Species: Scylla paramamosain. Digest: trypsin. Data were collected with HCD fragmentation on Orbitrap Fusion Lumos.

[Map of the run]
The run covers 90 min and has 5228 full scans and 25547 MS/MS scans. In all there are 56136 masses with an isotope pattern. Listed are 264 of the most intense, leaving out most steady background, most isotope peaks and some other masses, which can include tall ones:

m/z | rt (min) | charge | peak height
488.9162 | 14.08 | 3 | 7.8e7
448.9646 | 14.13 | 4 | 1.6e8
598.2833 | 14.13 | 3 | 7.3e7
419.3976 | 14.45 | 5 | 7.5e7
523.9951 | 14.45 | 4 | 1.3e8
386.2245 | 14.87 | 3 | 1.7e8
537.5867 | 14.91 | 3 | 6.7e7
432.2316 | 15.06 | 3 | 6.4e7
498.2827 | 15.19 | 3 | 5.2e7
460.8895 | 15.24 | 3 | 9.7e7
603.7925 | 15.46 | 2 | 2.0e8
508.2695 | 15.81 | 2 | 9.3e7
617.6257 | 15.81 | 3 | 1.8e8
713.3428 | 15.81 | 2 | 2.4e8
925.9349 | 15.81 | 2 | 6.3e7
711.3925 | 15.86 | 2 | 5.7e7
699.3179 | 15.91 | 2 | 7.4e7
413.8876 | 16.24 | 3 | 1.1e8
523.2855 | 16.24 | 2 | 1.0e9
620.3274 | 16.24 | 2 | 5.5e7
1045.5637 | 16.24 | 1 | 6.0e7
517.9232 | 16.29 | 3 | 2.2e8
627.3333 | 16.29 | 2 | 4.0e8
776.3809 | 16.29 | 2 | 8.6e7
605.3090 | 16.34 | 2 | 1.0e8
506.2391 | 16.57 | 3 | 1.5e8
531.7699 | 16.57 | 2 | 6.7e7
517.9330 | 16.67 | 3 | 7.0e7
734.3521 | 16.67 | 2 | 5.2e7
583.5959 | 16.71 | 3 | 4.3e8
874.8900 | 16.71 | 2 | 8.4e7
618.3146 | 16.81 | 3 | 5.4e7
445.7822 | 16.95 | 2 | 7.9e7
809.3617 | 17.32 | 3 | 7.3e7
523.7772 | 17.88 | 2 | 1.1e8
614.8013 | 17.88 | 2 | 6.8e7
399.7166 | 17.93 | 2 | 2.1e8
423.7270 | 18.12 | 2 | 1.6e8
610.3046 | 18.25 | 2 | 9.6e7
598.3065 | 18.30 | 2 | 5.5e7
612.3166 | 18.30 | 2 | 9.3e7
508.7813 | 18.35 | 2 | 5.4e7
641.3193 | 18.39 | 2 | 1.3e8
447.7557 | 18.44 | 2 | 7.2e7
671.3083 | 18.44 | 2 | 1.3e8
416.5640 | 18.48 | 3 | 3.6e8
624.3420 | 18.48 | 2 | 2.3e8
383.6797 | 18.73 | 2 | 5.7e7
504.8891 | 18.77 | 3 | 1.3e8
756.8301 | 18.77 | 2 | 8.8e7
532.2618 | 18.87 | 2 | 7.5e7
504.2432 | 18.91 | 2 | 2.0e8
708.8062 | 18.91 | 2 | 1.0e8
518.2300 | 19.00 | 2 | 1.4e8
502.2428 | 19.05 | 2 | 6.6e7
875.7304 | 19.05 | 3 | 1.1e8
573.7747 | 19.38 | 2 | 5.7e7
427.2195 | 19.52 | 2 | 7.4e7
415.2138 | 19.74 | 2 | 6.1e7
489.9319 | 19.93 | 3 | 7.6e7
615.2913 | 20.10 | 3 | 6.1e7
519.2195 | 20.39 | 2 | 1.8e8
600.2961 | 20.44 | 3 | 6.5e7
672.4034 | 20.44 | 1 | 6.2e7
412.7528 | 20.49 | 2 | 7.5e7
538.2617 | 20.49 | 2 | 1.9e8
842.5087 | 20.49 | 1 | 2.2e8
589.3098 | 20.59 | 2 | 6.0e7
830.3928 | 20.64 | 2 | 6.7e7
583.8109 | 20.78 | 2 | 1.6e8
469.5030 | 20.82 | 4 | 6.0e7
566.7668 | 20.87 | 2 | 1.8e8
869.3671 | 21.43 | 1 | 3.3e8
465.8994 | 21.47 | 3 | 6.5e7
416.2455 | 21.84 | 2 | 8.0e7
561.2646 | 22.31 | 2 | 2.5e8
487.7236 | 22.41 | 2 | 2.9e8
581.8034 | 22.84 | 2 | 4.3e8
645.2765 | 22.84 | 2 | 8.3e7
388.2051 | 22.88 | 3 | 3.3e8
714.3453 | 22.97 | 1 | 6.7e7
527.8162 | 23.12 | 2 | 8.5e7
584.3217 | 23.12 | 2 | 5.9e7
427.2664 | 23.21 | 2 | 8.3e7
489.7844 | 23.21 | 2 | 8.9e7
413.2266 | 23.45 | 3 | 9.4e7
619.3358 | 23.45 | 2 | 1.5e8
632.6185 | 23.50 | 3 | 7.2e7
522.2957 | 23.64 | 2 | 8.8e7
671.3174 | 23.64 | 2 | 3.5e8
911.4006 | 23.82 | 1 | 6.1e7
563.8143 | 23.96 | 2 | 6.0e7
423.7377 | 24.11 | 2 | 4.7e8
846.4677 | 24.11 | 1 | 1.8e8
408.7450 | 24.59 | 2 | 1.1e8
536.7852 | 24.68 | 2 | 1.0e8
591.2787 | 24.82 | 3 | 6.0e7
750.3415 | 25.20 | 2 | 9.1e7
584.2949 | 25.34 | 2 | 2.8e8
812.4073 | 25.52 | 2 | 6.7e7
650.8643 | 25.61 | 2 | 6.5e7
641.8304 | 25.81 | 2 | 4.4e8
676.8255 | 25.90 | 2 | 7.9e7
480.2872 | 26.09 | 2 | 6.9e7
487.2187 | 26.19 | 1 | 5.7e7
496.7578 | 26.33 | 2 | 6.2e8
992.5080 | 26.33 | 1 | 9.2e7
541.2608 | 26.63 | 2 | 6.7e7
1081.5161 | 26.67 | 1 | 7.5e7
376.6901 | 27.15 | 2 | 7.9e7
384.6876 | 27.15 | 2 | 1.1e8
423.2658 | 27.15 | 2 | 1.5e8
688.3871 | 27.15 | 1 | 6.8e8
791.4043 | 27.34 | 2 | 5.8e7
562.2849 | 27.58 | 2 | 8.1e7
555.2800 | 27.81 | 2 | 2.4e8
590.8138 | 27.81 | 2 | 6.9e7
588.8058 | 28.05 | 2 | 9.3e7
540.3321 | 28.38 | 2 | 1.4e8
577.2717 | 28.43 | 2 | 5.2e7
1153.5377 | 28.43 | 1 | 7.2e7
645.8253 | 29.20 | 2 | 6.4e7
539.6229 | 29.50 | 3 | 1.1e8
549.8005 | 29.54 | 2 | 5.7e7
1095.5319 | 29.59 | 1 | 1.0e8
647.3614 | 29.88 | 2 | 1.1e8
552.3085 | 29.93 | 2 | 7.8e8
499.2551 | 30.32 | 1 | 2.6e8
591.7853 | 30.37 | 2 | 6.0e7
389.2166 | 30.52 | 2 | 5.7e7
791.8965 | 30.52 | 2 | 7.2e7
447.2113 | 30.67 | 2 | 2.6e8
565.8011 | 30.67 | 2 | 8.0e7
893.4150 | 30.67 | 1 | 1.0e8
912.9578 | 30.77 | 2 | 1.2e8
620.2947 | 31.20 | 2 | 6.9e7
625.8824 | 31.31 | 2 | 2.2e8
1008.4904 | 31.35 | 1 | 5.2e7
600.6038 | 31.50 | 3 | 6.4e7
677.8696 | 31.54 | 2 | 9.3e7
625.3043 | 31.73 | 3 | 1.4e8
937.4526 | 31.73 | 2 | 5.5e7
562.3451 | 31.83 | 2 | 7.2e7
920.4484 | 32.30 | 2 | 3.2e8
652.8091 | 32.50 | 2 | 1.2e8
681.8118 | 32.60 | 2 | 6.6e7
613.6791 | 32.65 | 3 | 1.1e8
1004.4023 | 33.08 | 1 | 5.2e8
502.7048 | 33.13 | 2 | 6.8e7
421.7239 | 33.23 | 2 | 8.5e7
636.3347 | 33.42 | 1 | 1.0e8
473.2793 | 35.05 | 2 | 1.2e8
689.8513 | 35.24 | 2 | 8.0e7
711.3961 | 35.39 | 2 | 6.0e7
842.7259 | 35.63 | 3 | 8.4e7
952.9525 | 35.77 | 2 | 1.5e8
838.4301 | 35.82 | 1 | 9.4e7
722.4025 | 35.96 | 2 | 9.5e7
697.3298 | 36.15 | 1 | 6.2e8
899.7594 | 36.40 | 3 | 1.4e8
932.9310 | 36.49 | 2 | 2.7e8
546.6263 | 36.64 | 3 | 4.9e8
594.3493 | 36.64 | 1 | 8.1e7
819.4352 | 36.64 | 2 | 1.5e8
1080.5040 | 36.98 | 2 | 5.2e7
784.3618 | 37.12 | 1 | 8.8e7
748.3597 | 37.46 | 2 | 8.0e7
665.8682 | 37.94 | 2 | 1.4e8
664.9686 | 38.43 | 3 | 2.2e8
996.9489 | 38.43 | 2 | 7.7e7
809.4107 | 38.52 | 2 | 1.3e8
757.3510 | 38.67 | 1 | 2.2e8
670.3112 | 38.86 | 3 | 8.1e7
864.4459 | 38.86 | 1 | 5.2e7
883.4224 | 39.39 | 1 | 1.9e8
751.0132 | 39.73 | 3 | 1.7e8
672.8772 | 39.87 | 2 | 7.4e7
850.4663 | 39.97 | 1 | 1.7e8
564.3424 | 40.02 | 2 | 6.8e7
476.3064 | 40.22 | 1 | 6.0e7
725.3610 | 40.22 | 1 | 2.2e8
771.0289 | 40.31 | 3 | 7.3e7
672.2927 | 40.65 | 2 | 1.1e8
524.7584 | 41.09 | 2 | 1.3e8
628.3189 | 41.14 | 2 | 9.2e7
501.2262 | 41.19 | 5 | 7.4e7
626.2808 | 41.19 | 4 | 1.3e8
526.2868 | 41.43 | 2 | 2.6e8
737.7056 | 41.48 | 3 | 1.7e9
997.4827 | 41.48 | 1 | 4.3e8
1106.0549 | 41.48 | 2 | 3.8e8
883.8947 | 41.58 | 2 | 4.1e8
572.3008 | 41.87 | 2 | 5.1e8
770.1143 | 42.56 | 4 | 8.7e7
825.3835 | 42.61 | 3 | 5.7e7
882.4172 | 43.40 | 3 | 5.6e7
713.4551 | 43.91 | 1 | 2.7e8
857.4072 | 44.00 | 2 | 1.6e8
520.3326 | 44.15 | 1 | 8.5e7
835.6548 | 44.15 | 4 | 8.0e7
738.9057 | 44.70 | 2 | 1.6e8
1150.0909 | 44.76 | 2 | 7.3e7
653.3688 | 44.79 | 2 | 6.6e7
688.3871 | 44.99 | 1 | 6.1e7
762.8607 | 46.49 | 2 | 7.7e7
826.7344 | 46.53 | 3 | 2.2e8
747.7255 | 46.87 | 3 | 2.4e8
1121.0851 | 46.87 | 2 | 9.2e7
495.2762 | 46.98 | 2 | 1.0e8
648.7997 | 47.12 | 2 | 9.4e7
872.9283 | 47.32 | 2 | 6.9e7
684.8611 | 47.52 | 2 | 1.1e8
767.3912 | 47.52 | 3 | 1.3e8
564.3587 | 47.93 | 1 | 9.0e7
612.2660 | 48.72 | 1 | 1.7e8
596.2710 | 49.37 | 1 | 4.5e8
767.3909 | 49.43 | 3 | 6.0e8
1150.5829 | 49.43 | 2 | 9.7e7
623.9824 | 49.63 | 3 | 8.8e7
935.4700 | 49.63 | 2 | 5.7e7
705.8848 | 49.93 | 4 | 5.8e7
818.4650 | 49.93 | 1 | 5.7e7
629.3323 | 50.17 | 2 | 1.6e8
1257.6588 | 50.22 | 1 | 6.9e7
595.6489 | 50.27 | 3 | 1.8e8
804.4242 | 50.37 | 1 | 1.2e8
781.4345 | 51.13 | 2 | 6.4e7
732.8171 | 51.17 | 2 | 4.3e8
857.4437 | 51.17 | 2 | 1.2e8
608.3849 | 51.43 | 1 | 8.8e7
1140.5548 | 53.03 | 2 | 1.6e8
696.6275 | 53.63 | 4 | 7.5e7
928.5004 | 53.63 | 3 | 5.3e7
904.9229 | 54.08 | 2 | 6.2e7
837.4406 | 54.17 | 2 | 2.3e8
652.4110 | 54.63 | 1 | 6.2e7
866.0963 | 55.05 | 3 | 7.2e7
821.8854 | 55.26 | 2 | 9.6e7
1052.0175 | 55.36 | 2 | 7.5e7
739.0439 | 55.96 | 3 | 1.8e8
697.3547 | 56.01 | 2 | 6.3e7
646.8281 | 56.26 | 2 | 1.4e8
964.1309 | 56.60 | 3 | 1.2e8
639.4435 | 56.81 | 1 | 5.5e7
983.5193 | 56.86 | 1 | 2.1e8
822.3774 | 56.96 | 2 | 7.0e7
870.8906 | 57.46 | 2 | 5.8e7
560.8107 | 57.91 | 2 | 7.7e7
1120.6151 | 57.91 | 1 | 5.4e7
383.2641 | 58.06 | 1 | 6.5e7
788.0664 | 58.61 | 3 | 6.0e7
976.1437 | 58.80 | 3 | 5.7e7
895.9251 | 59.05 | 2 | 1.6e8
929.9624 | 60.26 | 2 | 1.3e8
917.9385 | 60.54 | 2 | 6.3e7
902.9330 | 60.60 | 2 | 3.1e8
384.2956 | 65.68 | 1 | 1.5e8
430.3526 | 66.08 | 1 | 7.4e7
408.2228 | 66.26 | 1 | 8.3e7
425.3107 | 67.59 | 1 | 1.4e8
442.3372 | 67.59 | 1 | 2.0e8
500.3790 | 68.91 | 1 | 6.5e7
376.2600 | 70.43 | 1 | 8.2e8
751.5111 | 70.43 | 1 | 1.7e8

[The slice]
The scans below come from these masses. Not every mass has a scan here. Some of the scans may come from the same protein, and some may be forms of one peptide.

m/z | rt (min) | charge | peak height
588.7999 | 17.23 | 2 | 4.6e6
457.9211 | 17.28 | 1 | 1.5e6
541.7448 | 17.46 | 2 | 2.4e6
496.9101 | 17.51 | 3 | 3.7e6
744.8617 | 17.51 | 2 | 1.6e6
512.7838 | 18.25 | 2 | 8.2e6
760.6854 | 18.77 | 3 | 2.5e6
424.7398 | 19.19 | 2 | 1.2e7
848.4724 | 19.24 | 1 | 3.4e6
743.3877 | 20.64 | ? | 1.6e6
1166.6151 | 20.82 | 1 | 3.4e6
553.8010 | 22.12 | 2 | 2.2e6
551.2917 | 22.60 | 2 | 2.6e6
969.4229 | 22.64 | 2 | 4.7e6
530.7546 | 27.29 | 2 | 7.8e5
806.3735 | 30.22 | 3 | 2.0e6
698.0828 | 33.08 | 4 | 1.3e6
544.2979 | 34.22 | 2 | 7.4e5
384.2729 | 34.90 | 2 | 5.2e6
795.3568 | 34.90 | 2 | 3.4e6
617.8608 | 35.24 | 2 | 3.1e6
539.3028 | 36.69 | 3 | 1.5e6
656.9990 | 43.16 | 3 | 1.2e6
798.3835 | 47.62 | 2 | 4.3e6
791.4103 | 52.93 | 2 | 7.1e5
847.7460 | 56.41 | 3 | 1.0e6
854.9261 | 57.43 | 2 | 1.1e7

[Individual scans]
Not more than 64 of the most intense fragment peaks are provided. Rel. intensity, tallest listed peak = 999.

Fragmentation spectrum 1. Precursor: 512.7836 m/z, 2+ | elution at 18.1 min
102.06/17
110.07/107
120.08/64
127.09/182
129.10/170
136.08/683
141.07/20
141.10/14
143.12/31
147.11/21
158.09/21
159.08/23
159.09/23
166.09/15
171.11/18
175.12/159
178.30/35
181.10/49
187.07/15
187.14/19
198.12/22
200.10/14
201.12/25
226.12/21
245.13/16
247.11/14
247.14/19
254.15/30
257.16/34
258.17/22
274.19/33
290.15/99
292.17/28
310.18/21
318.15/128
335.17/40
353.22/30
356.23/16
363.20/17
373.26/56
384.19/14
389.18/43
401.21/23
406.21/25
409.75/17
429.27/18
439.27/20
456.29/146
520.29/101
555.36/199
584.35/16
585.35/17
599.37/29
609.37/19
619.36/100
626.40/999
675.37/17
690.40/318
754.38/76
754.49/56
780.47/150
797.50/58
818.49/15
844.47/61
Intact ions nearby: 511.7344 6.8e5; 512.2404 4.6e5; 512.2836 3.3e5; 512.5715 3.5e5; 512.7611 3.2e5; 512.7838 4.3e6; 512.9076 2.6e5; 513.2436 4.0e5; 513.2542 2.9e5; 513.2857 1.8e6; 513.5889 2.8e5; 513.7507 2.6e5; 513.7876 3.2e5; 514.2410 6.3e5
Interpreted peaks: none made
Peptide call: no confident match

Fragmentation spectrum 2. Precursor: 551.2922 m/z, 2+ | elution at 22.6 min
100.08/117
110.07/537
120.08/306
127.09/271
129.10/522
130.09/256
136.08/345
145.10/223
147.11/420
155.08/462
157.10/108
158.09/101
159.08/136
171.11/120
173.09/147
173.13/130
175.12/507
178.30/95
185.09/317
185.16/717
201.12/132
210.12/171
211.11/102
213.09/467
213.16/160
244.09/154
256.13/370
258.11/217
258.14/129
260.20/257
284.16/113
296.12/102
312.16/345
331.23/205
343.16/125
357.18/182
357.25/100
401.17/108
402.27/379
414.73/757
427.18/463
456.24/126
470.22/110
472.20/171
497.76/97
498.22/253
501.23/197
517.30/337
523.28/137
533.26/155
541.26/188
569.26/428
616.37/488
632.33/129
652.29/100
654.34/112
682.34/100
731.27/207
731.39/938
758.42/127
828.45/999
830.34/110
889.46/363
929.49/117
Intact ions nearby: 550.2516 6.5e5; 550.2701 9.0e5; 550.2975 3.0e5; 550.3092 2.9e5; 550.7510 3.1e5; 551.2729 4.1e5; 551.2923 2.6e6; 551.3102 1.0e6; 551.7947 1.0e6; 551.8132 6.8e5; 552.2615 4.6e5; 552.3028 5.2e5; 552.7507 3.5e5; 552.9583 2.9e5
Interpreted peaks: {"129.10": "y1-18", "130.09": "y1-17", "145.10": "a2", "147.11": "y1", "155.08": "b2-18", "173.09": "b2", "256.13": "b3-18", "258.11": "int DAA", "260.20": "y2", "312.16": "int PDV", "331.23": "y3", "357.18": "int VDAA", "401.17": "int DVDA", "402.27": "y4", "414.73": "y8^2", "427.18": "int PDVD", "456.24": "y9-18^2", "498.22": "int PDVDA", "517.30": "y5", "569.26": "int PDVDAA", "616.37": "y6", "731.39": "y7", "828.45": "y8", "929.49": "y9"}
Peptide call: ATTPDVDAALK (0.99)
Protein: Transferrin-like domain-containing protein (O3P69_000894, A0AAW0UVA1)

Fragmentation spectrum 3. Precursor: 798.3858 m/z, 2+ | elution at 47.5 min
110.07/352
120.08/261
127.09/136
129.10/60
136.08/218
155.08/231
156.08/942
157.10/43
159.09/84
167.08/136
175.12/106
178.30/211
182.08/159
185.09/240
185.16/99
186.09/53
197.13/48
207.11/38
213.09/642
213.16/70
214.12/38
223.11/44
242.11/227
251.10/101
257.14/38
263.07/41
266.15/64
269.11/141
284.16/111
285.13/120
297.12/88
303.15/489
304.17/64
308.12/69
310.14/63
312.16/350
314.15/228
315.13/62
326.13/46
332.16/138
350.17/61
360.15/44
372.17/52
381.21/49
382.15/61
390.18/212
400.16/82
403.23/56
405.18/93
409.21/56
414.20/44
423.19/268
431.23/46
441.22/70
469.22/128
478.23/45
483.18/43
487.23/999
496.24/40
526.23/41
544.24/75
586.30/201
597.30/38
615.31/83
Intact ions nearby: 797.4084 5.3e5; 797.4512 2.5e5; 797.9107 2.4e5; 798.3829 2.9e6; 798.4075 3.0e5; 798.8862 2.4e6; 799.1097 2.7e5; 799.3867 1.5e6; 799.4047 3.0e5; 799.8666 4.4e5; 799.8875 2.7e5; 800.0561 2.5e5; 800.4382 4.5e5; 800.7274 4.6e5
Interpreted peaks: {"136.08": "imm Y", "182.08": "y1", "185.16": "a2", "213.16": "b2", "251.10": "y2-18", "269.11": "y2", "308.12": "y3-18", "326.13": "y3", "381.21": "b4-18", "405.18": "y4-18", "423.19": "y4"}
Peptide call: VIEGQADM[+15.9949]SILPGSY (0.70)
Protein: Transferrin-like domain-containing protein (O3P69_000894, A0AAW0UVA1), if the peptide is right

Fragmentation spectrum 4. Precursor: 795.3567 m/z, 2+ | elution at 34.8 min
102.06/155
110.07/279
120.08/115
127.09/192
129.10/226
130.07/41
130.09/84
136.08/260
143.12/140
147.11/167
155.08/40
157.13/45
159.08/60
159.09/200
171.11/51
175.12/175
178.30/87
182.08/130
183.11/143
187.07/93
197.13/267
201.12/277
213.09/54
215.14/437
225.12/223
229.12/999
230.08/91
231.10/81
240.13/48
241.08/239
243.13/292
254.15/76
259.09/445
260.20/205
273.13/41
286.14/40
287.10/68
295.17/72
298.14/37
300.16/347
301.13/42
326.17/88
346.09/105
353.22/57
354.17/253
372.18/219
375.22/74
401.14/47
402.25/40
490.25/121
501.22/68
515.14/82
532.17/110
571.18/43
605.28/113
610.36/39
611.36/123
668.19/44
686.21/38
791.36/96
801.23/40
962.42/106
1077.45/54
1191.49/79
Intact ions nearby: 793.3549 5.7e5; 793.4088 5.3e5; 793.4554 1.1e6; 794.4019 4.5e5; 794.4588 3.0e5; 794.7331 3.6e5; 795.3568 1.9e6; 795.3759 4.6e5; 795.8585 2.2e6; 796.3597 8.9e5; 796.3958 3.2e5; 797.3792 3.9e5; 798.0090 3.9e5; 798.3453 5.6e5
Interpreted peaks: {"129.10": "y1-18", "130.09": "y1-17", "147.11": "y1", "159.09": "imm W", "201.12": "a2", "229.12": "b2", "260.20": "y2", "286.14": "int DAV", "287.10": "int NDG", "300.16": "b3", "346.09": "int DDD", "375.22": "y3", "401.14": "int NDGN", "490.25": "y4", "532.17": "int WDDD", "605.28": "y5", "791.36": "y6", "962.42": "y8", "1077.45": "y9", "1191.49": "y10"}
Peptide call: LDAVNDGNWDDDIK (0.99)
Protein: Transferrin-like domain-containing protein (O3P69_000894, A0AAW0UVA1)

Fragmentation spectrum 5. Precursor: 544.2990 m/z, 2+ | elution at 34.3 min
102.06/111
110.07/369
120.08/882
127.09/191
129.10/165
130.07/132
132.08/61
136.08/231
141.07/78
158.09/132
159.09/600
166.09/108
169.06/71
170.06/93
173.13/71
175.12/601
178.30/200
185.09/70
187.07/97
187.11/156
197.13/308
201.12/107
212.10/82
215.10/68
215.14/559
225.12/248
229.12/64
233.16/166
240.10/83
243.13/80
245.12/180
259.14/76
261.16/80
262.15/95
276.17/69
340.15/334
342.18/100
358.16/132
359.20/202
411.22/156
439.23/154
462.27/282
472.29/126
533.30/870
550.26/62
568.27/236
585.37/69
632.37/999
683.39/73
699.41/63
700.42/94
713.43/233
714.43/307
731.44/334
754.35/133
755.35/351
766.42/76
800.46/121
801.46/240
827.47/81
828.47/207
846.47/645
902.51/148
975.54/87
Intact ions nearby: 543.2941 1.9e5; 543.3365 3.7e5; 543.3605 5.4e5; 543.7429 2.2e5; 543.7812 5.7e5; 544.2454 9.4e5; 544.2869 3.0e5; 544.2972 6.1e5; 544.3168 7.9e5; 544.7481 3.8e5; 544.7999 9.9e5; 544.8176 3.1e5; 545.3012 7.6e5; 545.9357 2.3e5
Interpreted peaks: {"158.09": "y1-17", "159.09": "imm W", "175.12": "y1", "245.12": "y2-17", "262.15": "y2", "342.18": "y3-17", "359.20": "y3", "472.29": "y4", "585.37": "y5", "699.41": "y6", "800.46": "y7"}
Peptide call: WTTNLLPSR (0.99)
Protein: 40S ribosomal protein S15a (O3P69_015869, A0AAW0T7Y9)
Another precursor seems to contribute: ELDVVASISR/2 at m/z 544.80, with b2 243.13, b3 358.16, y4 462.27, y5 533.30, y6 632.37, y7 731.44, y8 846.47

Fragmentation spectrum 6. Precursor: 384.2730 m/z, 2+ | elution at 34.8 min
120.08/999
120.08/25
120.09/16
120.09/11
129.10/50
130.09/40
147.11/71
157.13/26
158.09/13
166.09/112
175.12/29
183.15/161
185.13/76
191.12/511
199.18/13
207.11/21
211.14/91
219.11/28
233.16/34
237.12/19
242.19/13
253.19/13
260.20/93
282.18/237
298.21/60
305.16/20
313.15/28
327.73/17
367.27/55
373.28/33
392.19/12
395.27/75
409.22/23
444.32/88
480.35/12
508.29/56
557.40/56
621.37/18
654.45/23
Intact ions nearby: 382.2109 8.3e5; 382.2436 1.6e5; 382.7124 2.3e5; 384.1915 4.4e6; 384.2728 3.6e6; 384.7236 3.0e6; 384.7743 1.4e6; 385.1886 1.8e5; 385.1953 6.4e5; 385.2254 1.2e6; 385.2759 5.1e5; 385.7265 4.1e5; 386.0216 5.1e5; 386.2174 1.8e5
Interpreted peaks: {"129.10": "y1-18", "130.09": "y1-17", "147.11": "y1", "183.15": "a2", "211.14": "b2", "242.19": "y2-18", "260.20": "y2", "282.18": "int PIA", "298.21": "int IAL", "327.73": "y6^2", "367.27": "a4", "373.28": "y3", "395.27": "b4", "444.32": "y4", "557.40": "y5", "654.45": "y6"}
Peptide call: IPIALLK (0.99)
Protein: Transferrin-like domain-containing protein (O3P69_000894, A0AAW0UVA1)

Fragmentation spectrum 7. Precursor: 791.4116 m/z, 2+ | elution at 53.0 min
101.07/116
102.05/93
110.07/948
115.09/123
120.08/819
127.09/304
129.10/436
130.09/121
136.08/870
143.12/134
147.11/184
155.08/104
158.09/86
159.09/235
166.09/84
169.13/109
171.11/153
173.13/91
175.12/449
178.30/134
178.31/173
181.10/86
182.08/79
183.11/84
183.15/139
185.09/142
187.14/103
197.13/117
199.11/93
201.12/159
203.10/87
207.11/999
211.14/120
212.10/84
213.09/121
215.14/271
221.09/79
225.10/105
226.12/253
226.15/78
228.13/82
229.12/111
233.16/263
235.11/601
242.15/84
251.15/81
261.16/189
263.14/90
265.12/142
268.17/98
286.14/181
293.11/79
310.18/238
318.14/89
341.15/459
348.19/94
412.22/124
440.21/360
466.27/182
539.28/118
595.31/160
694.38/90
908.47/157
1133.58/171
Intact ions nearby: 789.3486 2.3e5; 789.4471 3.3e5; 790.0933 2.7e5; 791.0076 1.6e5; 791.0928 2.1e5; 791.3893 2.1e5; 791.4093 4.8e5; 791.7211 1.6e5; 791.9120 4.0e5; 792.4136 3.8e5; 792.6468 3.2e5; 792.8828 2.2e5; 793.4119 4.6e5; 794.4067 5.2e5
Interpreted peaks: {"101.07": "imm Q", "102.05": "imm E", "120.08": "imm F", "129.10": "y1-18", "130.09": "y1-17", "136.08": "imm Y", "147.11": "y1", "207.11": "a2", "235.11": "b2", "286.14": "int VEG", "310.18": "y2", "341.15": "int PQD", "348.19": "b3", "440.21": "int PQDV", "466.27": "y4", "539.28": "int PQDVV", "595.31": "y5", "694.38": "y6", "908.47": "y8", "1133.58": "y10"}
Peptide call: SFLTPQDVVEGVYK (0.99)
Protein: Plastin-2 (O3P69_006362, A0AAW0U5A9)

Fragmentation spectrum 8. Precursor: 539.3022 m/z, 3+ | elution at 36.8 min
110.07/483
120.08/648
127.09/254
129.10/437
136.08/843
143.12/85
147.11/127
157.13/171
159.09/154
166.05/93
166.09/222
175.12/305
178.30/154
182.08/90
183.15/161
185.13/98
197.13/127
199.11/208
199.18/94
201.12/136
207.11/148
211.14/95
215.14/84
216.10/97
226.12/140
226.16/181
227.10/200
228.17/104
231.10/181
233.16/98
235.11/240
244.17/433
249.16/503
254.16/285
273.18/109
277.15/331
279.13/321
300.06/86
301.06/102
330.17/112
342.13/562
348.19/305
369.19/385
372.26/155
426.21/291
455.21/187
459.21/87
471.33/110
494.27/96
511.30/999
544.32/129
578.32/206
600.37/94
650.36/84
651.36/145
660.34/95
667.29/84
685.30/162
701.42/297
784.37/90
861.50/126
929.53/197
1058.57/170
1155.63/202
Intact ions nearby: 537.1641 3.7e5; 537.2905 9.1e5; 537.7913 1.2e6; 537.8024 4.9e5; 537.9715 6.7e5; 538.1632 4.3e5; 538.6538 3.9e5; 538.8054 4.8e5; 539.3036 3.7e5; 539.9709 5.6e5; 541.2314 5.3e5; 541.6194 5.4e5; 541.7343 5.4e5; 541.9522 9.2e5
Interpreted peaks: {"129.10": "y1-18", "136.08": "imm Y", "147.11": "y1", "226.16": "y2-18", "244.17": "y2", "249.16": "a2", "277.15": "b2", "330.17": "int DIT", "342.13": "int PED", "348.19": "b3", "372.26": "y3", "455.21": "int LPED", "459.21": "int EDIT", "471.33": "y4", "578.32": "y10^2", "600.37": "y5", "685.30": "int PEDITE", "701.42": "y6", "929.53": "y8", "1058.57": "y9", "1155.63": "y10"}
Peptide call: IYALPEDITEVKPK (0.99)
Protein: Plastin-2 (O3P69_006362, A0AAW0U5A9)

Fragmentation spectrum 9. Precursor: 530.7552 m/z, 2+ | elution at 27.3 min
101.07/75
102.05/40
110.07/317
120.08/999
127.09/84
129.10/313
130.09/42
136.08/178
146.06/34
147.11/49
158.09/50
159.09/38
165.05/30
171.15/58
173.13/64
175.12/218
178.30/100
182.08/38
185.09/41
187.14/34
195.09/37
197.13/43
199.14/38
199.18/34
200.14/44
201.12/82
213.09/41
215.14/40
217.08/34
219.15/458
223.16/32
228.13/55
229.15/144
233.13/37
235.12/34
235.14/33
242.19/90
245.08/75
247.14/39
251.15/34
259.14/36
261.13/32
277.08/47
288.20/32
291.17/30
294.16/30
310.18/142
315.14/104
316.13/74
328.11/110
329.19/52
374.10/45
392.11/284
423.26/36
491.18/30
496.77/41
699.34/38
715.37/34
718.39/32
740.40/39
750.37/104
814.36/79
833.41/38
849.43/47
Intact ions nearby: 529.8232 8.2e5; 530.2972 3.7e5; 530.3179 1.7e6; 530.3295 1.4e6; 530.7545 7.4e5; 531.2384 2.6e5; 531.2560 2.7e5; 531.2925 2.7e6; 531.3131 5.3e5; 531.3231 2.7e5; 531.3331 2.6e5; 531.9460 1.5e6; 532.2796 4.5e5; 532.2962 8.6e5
Interpreted peaks: {"102.05": "imm E", "120.08": "imm F", "136.08": "imm Y", "182.08": "y1", "219.15": "a2", "247.14": "b2", "310.18": "y2", "374.10": "int DEM[+15.9949]-18", "392.11": "int DEM[+15.9949]", "423.26": "y3", "491.18": "int VDEM[+15.9949]", "699.34": "y5", "750.37": "y6-64", "814.36": "y6", "849.43": "y7-64"}
Peptide call: FVDEM[+15.9949]LKY (0.65)
Protein: Transferrin-like domain-containing protein (O3P69_000894, A0AAW0UVA1), if the peptide is right

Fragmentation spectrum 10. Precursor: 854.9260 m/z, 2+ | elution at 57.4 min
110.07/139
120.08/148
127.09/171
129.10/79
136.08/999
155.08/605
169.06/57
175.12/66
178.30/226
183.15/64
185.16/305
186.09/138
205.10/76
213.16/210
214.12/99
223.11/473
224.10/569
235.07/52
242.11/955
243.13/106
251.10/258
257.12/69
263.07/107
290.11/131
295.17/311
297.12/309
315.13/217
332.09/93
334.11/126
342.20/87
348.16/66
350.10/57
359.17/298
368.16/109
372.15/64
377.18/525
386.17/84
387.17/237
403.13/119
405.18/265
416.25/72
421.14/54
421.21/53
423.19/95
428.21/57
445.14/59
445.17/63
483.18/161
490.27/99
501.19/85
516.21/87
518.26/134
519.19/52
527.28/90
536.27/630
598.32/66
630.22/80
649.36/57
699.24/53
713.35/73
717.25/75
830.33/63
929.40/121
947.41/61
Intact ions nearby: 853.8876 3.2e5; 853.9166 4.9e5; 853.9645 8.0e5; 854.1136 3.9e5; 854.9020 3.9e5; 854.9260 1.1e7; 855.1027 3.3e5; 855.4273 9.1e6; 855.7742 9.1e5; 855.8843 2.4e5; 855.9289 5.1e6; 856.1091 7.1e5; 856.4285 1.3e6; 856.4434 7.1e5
Interpreted peaks: {"136.08": "imm Y", "185.16": "a2", "213.16": "b2", "224.10": "int PGS-18", "242.11": "int PGS", "257.12": "int GQA", "295.17": "y2", "297.12": "int EGQ-18", "315.13": "int EGQ", "332.09": "int DM[+15.9949]S-18", "334.11": "int ADM[+15.9949]", "342.20": "b3", "348.16": "int M[+15.9949]SI", "350.10": "int DM[+15.9949]S", "372.15": "int GQAD", "386.17": "int EGQA", "405.18": "int PGSY", "421.14": "int ADM[+15.9949]S", "421.21": "y4-18", "428.21": "int IEGQ", "518.26": "y5-18", "527.28": "b5", "536.27": "y5", "598.32": "b6", "649.36": "y6", "713.35": "b7", "929.40": "b9-18", "947.41": "b9"}
Peptide call: VIEGQADM[+15.9949]SILPGSYL (0.99)
Protein: Transferrin-like domain-containing protein (O3P69_000894, A0AAW0UVA1)

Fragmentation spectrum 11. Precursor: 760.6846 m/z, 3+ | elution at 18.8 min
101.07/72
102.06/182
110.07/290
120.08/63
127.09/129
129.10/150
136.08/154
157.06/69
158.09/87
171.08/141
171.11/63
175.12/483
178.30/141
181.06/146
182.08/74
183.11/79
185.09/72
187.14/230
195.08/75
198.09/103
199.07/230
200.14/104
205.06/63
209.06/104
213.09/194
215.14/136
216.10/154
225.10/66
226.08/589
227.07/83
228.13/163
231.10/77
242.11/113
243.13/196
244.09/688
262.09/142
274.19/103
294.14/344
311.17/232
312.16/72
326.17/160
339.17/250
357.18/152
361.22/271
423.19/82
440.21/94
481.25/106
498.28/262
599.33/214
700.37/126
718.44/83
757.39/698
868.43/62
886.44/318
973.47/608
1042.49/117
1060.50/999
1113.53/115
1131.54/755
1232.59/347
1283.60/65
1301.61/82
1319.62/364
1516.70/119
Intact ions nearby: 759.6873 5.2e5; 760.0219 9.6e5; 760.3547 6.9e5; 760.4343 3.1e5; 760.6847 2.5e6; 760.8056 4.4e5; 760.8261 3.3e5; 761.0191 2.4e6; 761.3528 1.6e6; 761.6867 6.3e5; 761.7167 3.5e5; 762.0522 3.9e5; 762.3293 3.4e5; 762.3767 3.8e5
Interpreted peaks: {"102.06": "a1", "110.07": "imm H", "158.09": "y1-17", "171.11": "int LG", "175.12": "y1", "187.14": "int TL-28", "200.14": "int NL-28", "205.06": "int GM[+15.9949]", "213.09": "int ET-18", "215.14": "int TL", "216.10": "a2", "225.10": "int HS", "226.08": "b2-18", "227.07": "b2-17", "228.13": "int NL", "231.10": "int ET", "243.13": "int LE", "244.09": "b2", "262.09": "int GGM[+15.9949]", "274.19": "y2", "339.17": "b3-18", "357.18": "b3", "361.22": "y3", "481.25": "y4-17", "498.28": "y4", "599.33": "y5", "700.37": "y6", "757.39": "y7", "868.43": "y8-18", "886.44": "y8", "973.47": "y9", "1042.49": "y10-18", "1060.50": "y10", "1113.53": "y11-18", "1131.54": "y11", "1232.59": "y12", "1301.61": "y13-18", "1319.62": "y13", "1516.70": "y16-64"}
Peptide call: ENLETLGGM[+15.9949]STASSEGTTHSVR (0.99)
Protein: Plastin-2 (O3P69_006362, A0AAW0U5A9)

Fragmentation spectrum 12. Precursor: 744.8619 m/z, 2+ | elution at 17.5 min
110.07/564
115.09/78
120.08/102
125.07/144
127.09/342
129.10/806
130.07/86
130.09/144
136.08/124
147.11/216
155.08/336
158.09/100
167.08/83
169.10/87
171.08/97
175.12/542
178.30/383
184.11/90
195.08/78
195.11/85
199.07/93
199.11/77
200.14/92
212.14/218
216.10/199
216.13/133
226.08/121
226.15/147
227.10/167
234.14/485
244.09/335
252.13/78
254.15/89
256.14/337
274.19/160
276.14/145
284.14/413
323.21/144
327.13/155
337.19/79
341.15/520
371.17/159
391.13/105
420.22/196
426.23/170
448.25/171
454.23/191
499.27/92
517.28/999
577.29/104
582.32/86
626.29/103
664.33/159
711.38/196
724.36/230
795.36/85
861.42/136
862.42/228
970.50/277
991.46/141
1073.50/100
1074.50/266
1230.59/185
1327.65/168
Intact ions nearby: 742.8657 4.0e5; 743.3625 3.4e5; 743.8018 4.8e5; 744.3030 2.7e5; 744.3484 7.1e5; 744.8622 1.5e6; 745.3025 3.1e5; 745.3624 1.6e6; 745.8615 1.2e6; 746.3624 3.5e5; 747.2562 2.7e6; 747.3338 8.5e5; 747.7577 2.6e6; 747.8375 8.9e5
Interpreted peaks: {"129.10": "y1-18", "130.09": "y1-17", "147.11": "y1", "216.10": "a2", "216.13": "y2-18", "226.08": "b2-18", "234.14": "y2", "244.09": "b2", "327.13": "b3-64", "341.15": "int PEN", "371.17": "int PWS", "391.13": "b3", "420.22": "y3", "454.23": "int PENI", "499.27": "y4-18", "517.28": "y4", "795.36": "b7-64", "970.50": "y8"}
Peptide call: NEM[+15.9949]KPENIPWSK (0.99)
Protein: Glyceraldehyde-3-phosphate dehydrogenase (O3P69_000981, A0AAW0USP9)

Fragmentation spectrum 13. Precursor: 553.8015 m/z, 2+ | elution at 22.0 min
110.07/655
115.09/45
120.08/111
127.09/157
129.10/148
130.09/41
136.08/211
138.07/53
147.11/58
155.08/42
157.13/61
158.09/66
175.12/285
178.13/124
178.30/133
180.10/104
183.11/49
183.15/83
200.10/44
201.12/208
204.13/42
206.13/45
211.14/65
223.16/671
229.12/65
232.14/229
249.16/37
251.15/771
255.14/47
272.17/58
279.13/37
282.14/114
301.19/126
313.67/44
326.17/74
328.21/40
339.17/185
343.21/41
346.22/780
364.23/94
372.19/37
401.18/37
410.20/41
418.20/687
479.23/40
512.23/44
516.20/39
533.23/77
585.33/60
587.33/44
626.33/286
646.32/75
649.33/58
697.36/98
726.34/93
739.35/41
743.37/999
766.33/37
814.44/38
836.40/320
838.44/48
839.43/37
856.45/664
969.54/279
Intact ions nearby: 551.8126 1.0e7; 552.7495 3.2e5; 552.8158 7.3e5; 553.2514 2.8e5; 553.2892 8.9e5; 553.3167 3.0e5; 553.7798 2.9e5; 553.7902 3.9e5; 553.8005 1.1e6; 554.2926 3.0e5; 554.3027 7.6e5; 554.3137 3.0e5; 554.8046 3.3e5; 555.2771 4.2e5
Interpreted peaks: {"110.07": "imm H", "158.09": "y1-17", "175.12": "y1", "183.15": "int LP-28", "201.12": "int ID-28", "211.14": "int LP", "223.16": "a2", "229.12": "int ID", "232.14": "y2", "251.15": "b2", "326.17": "int PID", "346.22": "b3-18", "364.23": "b3", "372.19": "y7^2", "401.18": "y4-17", "418.20": "y4", "512.23": "int PIDGE", "516.20": "y5-17", "533.23": "y5", "646.32": "y6", "726.34": "y7-17", "743.37": "y7", "838.44": "y8-18", "839.43": "y8-17", "856.45": "y8", "969.54": "y9"}
Peptide call: HLLPIDGEGR (0.99)
Protein: Plastin-2 (O3P69_006362, A0AAW0U5A9)

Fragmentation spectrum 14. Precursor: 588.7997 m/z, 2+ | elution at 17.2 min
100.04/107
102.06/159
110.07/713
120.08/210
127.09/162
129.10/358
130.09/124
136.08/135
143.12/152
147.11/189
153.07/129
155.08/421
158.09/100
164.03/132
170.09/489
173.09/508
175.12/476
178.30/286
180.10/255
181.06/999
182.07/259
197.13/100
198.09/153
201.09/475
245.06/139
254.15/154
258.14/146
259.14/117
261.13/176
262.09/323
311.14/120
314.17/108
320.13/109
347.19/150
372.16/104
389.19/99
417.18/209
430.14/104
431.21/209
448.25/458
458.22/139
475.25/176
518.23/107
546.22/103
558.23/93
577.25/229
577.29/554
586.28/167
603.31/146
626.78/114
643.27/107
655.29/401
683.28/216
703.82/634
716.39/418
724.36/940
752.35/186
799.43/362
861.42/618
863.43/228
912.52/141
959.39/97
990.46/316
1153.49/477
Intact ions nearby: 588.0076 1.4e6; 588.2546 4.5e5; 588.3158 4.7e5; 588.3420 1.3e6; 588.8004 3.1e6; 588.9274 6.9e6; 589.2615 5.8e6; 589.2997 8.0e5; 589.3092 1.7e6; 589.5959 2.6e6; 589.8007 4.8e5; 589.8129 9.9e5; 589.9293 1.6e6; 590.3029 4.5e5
Interpreted peaks: {"102.06": "imm E", "129.10": "y1-18", "130.09": "y1-17", "147.11": "y1", "173.09": "a2", "201.09": "b2", "258.14": "y2-18", "314.17": "b3", "347.19": "y3", "458.22": "y4-17", "475.25": "y4", "586.28": "y5-17", "603.31": "y5", "716.39": "y6", "799.43": "y7-64", "863.43": "y7", "912.52": "y8-64"}
Peptide call: AEIM[+15.9949]LQQAEK (0.99)
Protein: Plastin-2 (O3P69_006362, A0AAW0U5A9)

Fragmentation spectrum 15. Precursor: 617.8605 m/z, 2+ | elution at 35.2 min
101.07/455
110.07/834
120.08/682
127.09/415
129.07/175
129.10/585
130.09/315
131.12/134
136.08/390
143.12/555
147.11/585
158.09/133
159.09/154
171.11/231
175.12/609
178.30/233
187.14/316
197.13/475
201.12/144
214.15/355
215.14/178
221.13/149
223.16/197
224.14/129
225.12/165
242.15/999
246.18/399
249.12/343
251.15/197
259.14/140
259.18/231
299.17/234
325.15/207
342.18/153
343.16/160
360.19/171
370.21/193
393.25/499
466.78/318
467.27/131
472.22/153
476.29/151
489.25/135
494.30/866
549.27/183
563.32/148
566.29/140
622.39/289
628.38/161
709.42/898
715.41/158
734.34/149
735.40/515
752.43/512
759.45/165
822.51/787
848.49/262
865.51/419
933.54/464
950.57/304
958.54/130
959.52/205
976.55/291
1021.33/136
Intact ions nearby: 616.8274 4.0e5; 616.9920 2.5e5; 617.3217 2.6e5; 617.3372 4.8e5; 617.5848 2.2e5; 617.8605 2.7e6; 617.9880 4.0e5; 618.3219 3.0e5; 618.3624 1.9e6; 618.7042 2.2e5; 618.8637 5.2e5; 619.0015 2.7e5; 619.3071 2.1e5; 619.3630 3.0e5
Interpreted peaks: {"101.07": "a2", "120.08": "imm F", "129.07": "b2", "129.10": "y1-18", "130.09": "y1-17", "147.11": "y1", "214.15": "a3", "224.14": "b3-18", "242.15": "b3", "246.18": "y2", "299.17": "int GIQ", "342.18": "int SK[+43.0058]T-18", "360.19": "int SK[+43.0058]T", "370.21": "b4", "393.25": "y3", "476.29": "y4-18", "494.30": "y4", "735.40": "y6-17", "752.43": "y6", "848.49": "y7-17", "865.51": "y7", "976.55": "y8-17"}
Peptide call: AGIQLSK[+43.0058]TFVK (0.85)
Protein: Glyceraldehyde-3-phosphate dehydrogenase (O3P69_000981, A0AAW0USP9)

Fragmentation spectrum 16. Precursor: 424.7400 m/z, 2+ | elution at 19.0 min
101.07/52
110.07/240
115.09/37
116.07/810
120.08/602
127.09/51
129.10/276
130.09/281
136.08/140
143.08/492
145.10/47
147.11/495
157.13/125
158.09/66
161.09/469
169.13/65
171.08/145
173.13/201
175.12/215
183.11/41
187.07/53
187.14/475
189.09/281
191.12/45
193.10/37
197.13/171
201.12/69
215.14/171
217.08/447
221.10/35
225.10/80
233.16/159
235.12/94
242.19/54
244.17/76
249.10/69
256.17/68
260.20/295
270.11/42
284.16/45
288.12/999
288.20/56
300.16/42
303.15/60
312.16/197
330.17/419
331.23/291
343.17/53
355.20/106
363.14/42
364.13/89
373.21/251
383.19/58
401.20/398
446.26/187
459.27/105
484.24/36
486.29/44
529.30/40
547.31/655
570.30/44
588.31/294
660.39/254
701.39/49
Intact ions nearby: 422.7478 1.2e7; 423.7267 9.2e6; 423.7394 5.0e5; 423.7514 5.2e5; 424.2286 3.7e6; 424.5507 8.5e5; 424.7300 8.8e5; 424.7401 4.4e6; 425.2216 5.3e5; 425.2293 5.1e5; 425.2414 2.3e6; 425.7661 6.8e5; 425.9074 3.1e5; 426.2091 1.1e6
Interpreted peaks: {"129.10": "y1-18", "130.09": "y1-17", "147.11": "y1", "161.09": "a2", "171.08": "b2-18", "189.09": "b2", "242.19": "y2-18", "260.20": "y2", "270.11": "int TDA-18", "284.16": "b3-18", "288.12": "int TDA", "300.16": "int DAI", "312.16": "int ITD-18", "330.17": "int ITD", "331.23": "y3", "401.20": "int ITDA", "446.26": "y4", "529.30": "y5-18", "547.31": "y5", "660.39": "y6"}
Peptide call: STITDAIK (0.99)
Protein: Transferrin-like domain-containing protein (O3P69_000894, A0AAW0UVA1)

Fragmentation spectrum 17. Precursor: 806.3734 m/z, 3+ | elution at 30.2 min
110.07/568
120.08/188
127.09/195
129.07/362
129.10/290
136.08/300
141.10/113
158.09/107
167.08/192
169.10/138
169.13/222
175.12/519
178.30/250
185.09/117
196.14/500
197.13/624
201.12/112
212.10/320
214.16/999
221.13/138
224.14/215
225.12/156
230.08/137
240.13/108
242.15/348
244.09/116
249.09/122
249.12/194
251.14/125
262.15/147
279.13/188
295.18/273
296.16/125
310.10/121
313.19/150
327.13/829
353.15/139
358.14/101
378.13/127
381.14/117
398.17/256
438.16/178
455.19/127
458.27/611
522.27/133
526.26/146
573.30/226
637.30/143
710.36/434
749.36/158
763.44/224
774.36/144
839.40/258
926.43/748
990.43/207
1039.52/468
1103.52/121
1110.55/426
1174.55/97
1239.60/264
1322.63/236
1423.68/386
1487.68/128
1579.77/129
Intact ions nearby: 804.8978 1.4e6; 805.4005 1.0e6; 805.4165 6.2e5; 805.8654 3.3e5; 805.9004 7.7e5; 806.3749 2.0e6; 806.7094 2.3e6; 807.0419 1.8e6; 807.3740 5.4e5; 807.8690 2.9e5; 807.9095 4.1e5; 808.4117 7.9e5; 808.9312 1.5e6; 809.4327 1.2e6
Interpreted peaks: {"110.07": "imm H", "158.09": "y1-17", "175.12": "y1", "214.16": "a2", "224.14": "b2-18", "225.12": "b2-17", "242.15": "b2", "244.09": "int DAG", "262.15": "y2", "295.18": "b3-18", "296.16": "b3-17", "313.19": "b3", "327.13": "int PND", "358.14": "int NDAG", "378.13": "int TM[+15.9949]E", "398.17": "int APND", "455.19": "int PNDAG", "458.27": "y4-64", "522.27": "y4", "573.30": "y5-64", "637.30": "y5", "710.36": "y6-64", "749.36": "b8-18", "774.36": "y6", "839.40": "y7-64", "926.43": "y8-64", "990.43": "y8", "1039.52": "y9-64", "1103.52": "y9", "1110.55": "y10-64", "1174.55": "y10", "1239.60": "y11-64", "1487.68": "y13-64"}
Peptide call: QIAPNDAGVTM[+15.9949]EALSEHDM[+15.9949]ISR (0.99)
Protein: Plastin-2 (O3P69_006362, A0AAW0U5A9)

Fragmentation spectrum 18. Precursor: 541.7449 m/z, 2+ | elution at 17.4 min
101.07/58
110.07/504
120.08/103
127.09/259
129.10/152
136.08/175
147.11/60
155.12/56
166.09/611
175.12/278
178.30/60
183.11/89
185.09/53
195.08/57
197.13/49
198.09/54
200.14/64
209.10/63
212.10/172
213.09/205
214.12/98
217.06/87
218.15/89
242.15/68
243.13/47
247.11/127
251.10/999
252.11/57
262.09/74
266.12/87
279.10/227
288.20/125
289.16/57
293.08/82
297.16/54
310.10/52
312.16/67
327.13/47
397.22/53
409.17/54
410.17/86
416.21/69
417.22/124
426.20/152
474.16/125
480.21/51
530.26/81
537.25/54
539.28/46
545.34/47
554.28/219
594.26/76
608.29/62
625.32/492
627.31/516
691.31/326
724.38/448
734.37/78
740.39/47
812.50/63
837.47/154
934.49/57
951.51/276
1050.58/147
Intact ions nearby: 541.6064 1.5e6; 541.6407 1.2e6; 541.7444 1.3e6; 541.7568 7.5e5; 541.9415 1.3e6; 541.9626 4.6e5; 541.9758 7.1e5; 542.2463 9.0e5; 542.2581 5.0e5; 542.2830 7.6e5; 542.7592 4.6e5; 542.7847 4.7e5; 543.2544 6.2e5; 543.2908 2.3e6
Interpreted peaks: {"129.10": "y1-18", "136.08": "imm Y", "147.11": "y1", "200.14": "y2-18", "218.15": "y2", "251.10": "a2", "279.10": "b2", "416.21": "y4-64", "474.16": "int PNM[+15.9949]D", "480.21": "y4", "530.26": "y5-64", "594.26": "y5", "627.31": "y6-64", "691.31": "y6", "740.39": "y7-64"}
Peptide call: DYIPNM[+15.9949]DAK (0.99)
Protein: Plastin-2 (O3P69_006362, A0AAW0U5A9)
Another precursor seems to contribute: VM[+15.9949]NPDVNIVAHQNR/3 at m/z 541.61, with y1 175.12, b2 247.11, y2 289.16, y3 417.22, y4 554.28, y5 625.32, y6 724.38, y7 837.47, y8 951.51, y9 1050.58

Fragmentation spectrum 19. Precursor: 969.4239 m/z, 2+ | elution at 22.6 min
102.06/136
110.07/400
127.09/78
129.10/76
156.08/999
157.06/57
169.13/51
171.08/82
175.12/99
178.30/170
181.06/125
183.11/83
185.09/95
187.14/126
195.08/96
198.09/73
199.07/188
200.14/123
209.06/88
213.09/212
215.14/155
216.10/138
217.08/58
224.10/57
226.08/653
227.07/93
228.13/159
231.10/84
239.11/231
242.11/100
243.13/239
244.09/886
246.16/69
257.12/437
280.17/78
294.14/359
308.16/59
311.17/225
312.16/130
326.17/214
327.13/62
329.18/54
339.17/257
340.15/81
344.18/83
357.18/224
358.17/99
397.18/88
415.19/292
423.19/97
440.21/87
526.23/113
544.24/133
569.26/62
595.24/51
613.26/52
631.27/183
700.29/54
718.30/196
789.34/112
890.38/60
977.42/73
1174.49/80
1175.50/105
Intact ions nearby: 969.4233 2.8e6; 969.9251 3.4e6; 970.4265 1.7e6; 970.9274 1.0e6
Relative to scan 11, the neutral mass is about 342.20 Da lighter. The peaks in common include that scan's b2 and b3. Shifted by that mass: scan 11's y4 to 156.08 (y1 here), y5 to 257.12 (y2 here), y6 to 358.17 (y3 here), y7 to 415.19 (y4 here), y8 to 544.24 (y5 here).
Interpreted peaks: {"102.06": "a1", "110.07": "imm H", "156.08": "y1", "187.14": "int TL-28", "199.07": "int SE-18", "200.14": "int NL-28", "213.09": "int ET-18", "215.14": "int TL", "216.10": "a2", "217.08": "int SE", "226.08": "b2-18", "227.07": "b2-17", "228.13": "int NL", "231.10": "int ET", "239.11": "y2-18", "243.13": "int LE", "244.09": "b2", "257.12": "y2", "326.17": "int LET-18", "329.18": "a3", "339.17": "b3-18", "340.15": "b3-17", "344.18": "int LET", "357.18": "b3", "358.17": "y3", "397.18": "y4-18", "415.19": "y4", "526.23": "y5-18", "544.24": "y5", "569.26": "b5-18", "613.26": "y6-18", "631.27": "y6", "700.29": "y7-18", "718.30": "y7", "789.34": "y8", "890.38": "y9", "977.42": "y10", "1174.49": "y13-64", "1175.50": "y13-64 13C"}
Peptide call: ENLETLGGM[+15.9949]STASSEGTTH (0.99)
Protein: Plastin-2 (O3P69_006362, A0AAW0U5A9)

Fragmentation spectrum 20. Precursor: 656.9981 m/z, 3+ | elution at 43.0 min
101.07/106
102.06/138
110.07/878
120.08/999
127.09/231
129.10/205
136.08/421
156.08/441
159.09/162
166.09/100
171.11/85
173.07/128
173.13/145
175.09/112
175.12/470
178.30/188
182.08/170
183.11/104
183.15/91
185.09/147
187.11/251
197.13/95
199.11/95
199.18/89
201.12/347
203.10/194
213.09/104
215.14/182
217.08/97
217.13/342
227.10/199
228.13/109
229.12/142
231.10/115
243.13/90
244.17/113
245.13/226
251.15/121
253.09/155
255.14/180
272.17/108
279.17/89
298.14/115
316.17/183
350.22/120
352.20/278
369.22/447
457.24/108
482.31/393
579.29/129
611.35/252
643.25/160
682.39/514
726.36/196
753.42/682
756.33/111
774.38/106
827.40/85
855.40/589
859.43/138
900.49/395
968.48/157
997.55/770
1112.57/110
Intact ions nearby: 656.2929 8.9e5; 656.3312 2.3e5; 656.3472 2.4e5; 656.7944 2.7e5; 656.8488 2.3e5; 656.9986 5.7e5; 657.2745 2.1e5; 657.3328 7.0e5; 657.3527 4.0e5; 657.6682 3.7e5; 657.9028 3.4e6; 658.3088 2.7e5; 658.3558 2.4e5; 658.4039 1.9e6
Interpreted peaks: {"101.07": "imm Q", "102.06": "imm E", "110.07": "imm H", "120.08": "imm F", "156.08": "y1", "255.14": "y2", "350.22": "b3", "457.24": "y4", "579.29": "b5", "726.36": "b6", "774.38": "y7", "827.40": "a7", "855.40": "b7", "968.48": "b8"}
Peptide call: VLHDNFEIVQGLM[+15.9949]TTVH (0.99)
Protein: Glyceraldehyde-3-phosphate dehydrogenase (O3P69_000981, A0AAW0USP9)

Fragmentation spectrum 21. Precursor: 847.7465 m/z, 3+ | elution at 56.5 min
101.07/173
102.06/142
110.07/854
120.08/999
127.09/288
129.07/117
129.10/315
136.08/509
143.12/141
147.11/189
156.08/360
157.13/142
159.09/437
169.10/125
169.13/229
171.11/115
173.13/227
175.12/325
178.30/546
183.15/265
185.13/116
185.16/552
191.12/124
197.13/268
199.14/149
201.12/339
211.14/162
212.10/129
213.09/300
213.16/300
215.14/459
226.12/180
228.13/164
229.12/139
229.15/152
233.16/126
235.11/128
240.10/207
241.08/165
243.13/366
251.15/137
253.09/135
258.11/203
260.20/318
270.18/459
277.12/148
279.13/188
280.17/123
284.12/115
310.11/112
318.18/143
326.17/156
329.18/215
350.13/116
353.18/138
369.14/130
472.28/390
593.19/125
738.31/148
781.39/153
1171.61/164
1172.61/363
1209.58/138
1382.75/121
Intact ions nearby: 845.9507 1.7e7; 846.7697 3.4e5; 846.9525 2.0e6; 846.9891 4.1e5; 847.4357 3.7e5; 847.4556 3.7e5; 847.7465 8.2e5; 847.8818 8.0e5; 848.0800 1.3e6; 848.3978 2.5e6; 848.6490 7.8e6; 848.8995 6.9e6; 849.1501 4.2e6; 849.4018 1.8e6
Interpreted peaks: {"101.07": "imm Q", "102.06": "imm E", "110.07": "imm H", "120.08": "imm F", "129.10": "y1-18", "147.11": "y1", "159.09": "imm W", "215.14": "a2", "243.13": "b2", "260.20": "y2", "310.11": "int GHD", "326.17": "int PDL", "350.13": "int FSD", "472.28": "y4", "781.39": "y7", "1209.58": "y11"}
Peptide call: LEEQLAFSDWINSNLGHDPDLK (0.90)
Protein: Plastin-2 (O3P69_006362, A0AAW0U5A9)

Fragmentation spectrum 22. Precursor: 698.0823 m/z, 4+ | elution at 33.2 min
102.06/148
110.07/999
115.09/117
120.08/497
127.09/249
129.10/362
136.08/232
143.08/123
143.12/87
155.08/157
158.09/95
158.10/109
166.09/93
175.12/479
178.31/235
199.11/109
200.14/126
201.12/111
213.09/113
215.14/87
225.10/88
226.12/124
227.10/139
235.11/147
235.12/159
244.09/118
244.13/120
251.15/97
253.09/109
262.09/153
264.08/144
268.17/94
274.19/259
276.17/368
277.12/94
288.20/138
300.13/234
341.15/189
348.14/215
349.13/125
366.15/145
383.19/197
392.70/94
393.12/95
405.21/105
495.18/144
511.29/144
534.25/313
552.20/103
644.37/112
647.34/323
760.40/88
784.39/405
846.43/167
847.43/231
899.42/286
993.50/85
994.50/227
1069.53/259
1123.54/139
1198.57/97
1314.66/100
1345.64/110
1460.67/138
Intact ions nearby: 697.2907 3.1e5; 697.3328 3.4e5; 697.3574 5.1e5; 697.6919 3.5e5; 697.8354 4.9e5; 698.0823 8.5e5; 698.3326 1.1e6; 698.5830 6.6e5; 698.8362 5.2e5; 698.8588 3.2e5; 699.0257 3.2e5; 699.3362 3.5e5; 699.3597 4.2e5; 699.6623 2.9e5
Interpreted peaks: {"102.06": "imm E", "110.07": "imm H", "120.08": "imm F", "127.09": "int PG-28", "155.08": "int PG", "158.09": "y1-17", "175.12": "y1", "199.11": "int PE-28", "225.10": "int DH-28", "227.10": "int PE", "235.12": "int HP", "244.09": "int EN", "244.13": "int DK", "251.15": "int HI", "253.09": "int DH", "268.17": "int PGL", "276.17": "y2", "277.12": "int FE", "341.15": "int PEN", "348.14": "b3-18", "349.13": "b3-17", "366.15": "b3", "383.19": "int PGLD", "392.70": "y6^2", "405.21": "y3", "511.29": "int PGLDK", "534.25": "y4", "647.34": "y5", "784.39": "y6", "899.42": "y7", "994.50": "y8-18", "1069.53": "y9", "1198.57": "y10", "1345.64": "y11", "1460.67": "y12"}
Peptide call: NNHPGLDKPENIDFEGIDHIEETR (0.99)
Protein: Plastin-2 (O3P69_006362, A0AAW0U5A9)

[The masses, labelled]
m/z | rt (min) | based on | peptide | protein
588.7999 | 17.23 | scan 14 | AEIM[+15.9949]LQQAEK | Plastin-2 (A0AAW0U5A9)
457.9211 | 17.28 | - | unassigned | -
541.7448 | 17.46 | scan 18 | DYIPNM[+15.9949]DAK | Plastin-2 (A0AAW0U5A9)
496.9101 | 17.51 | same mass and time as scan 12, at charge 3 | NEM[+15.9949]KPENIPWSK | Glyceraldehyde-3-phosphate dehydrogenase (A0AAW0USP9)
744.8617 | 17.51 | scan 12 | NEM[+15.9949]KPENIPWSK | Glyceraldehyde-3-phosphate dehydrogenase (A0AAW0USP9)
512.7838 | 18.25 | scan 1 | unassigned | -
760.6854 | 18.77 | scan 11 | ENLETLGGM[+15.9949]STASSEGTTHSVR | Plastin-2 (A0AAW0U5A9)
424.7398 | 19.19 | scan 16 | STITDAIK | Transferrin-like domain-containing protein (A0AAW0UVA1)
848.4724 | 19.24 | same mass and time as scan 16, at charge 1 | STITDAIK | Transferrin-like domain-containing protein (A0AAW0UVA1)
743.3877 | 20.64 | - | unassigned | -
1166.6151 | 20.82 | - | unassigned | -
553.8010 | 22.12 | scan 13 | HLLPIDGEGR | Plastin-2 (A0AAW0U5A9)
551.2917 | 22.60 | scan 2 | ATTPDVDAALK | Transferrin-like domain-containing protein (A0AAW0UVA1)
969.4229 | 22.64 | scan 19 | ENLETLGGM[+15.9949]STASSEGTTH | Plastin-2 (A0AAW0U5A9)
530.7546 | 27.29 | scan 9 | FVDEM[+15.9949]LKY (uncertain) | Transferrin-like domain-containing protein (A0AAW0UVA1), if the peptide is right
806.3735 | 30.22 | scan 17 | QIAPNDAGVTM[+15.9949]EALSEHDM[+15.9949]ISR | Plastin-2 (A0AAW0U5A9)
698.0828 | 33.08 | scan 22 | NNHPGLDKPENIDFEGIDHIEETR | Plastin-2 (A0AAW0U5A9)
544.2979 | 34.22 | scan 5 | WTTNLLPSR | 40S ribosomal protein S15a (A0AAW0T7Y9)
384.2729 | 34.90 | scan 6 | IPIALLK | Transferrin-like domain-containing protein (A0AAW0UVA1)
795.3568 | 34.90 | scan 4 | LDAVNDGNWDDDIK | Transferrin-like domain-containing protein (A0AAW0UVA1)
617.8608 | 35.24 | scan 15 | AGIQLSK[+43.0058]TFVK | Glyceraldehyde-3-phosphate dehydrogenase (A0AAW0USP9)
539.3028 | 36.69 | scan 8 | IYALPEDITEVKPK | Plastin-2 (A0AAW0U5A9)
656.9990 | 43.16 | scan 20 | VLHDNFEIVQGLM[+15.9949]TTVH | Glyceraldehyde-3-phosphate dehydrogenase (A0AAW0USP9)
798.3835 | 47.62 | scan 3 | VIEGQADM[+15.9949]SILPGSY (uncertain) | Transferrin-like domain-containing protein (A0AAW0UVA1), if the peptide is right
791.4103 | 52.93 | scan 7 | SFLTPQDVVEGVYK | Plastin-2 (A0AAW0U5A9)
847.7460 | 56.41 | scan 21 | LEEQLAFSDWINSNLGHDPDLK | Plastin-2 (A0AAW0U5A9)
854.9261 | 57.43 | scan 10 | VIEGQADM[+15.9949]SILPGSYL | Transferrin-like domain-containing protein (A0AAW0UVA1)

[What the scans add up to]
- Scans 2, 4, 6, 10 and 16: 5 peptides of Transferrin-like domain-containing protein (O3P69_000894, A0AAW0UVA1). These scans cover residues 786-801, 860-866, 903-913, 1220-1227 and 1241-1254 of its 1377 residues. Scans 3 and 9 may belong here too.
- Scans 7, 8, 11, 13, 14, 17, 18, 19, 21 and 22: 10 peptides of Plastin-2 (O3P69_006362, A0AAW0U5A9). These scans cover residues 128-181, 336-367, 372-385, 396-419, 620-633 and 646-654 of its 656 residues.
- Scans 12, 15 and 20: 3 peptides of Glyceraldehyde-3-phosphate dehydrogenase (O3P69_000981, A0AAW0USP9). These scans cover residues 75-86, 160-176 and 296-306 of its 334 residues.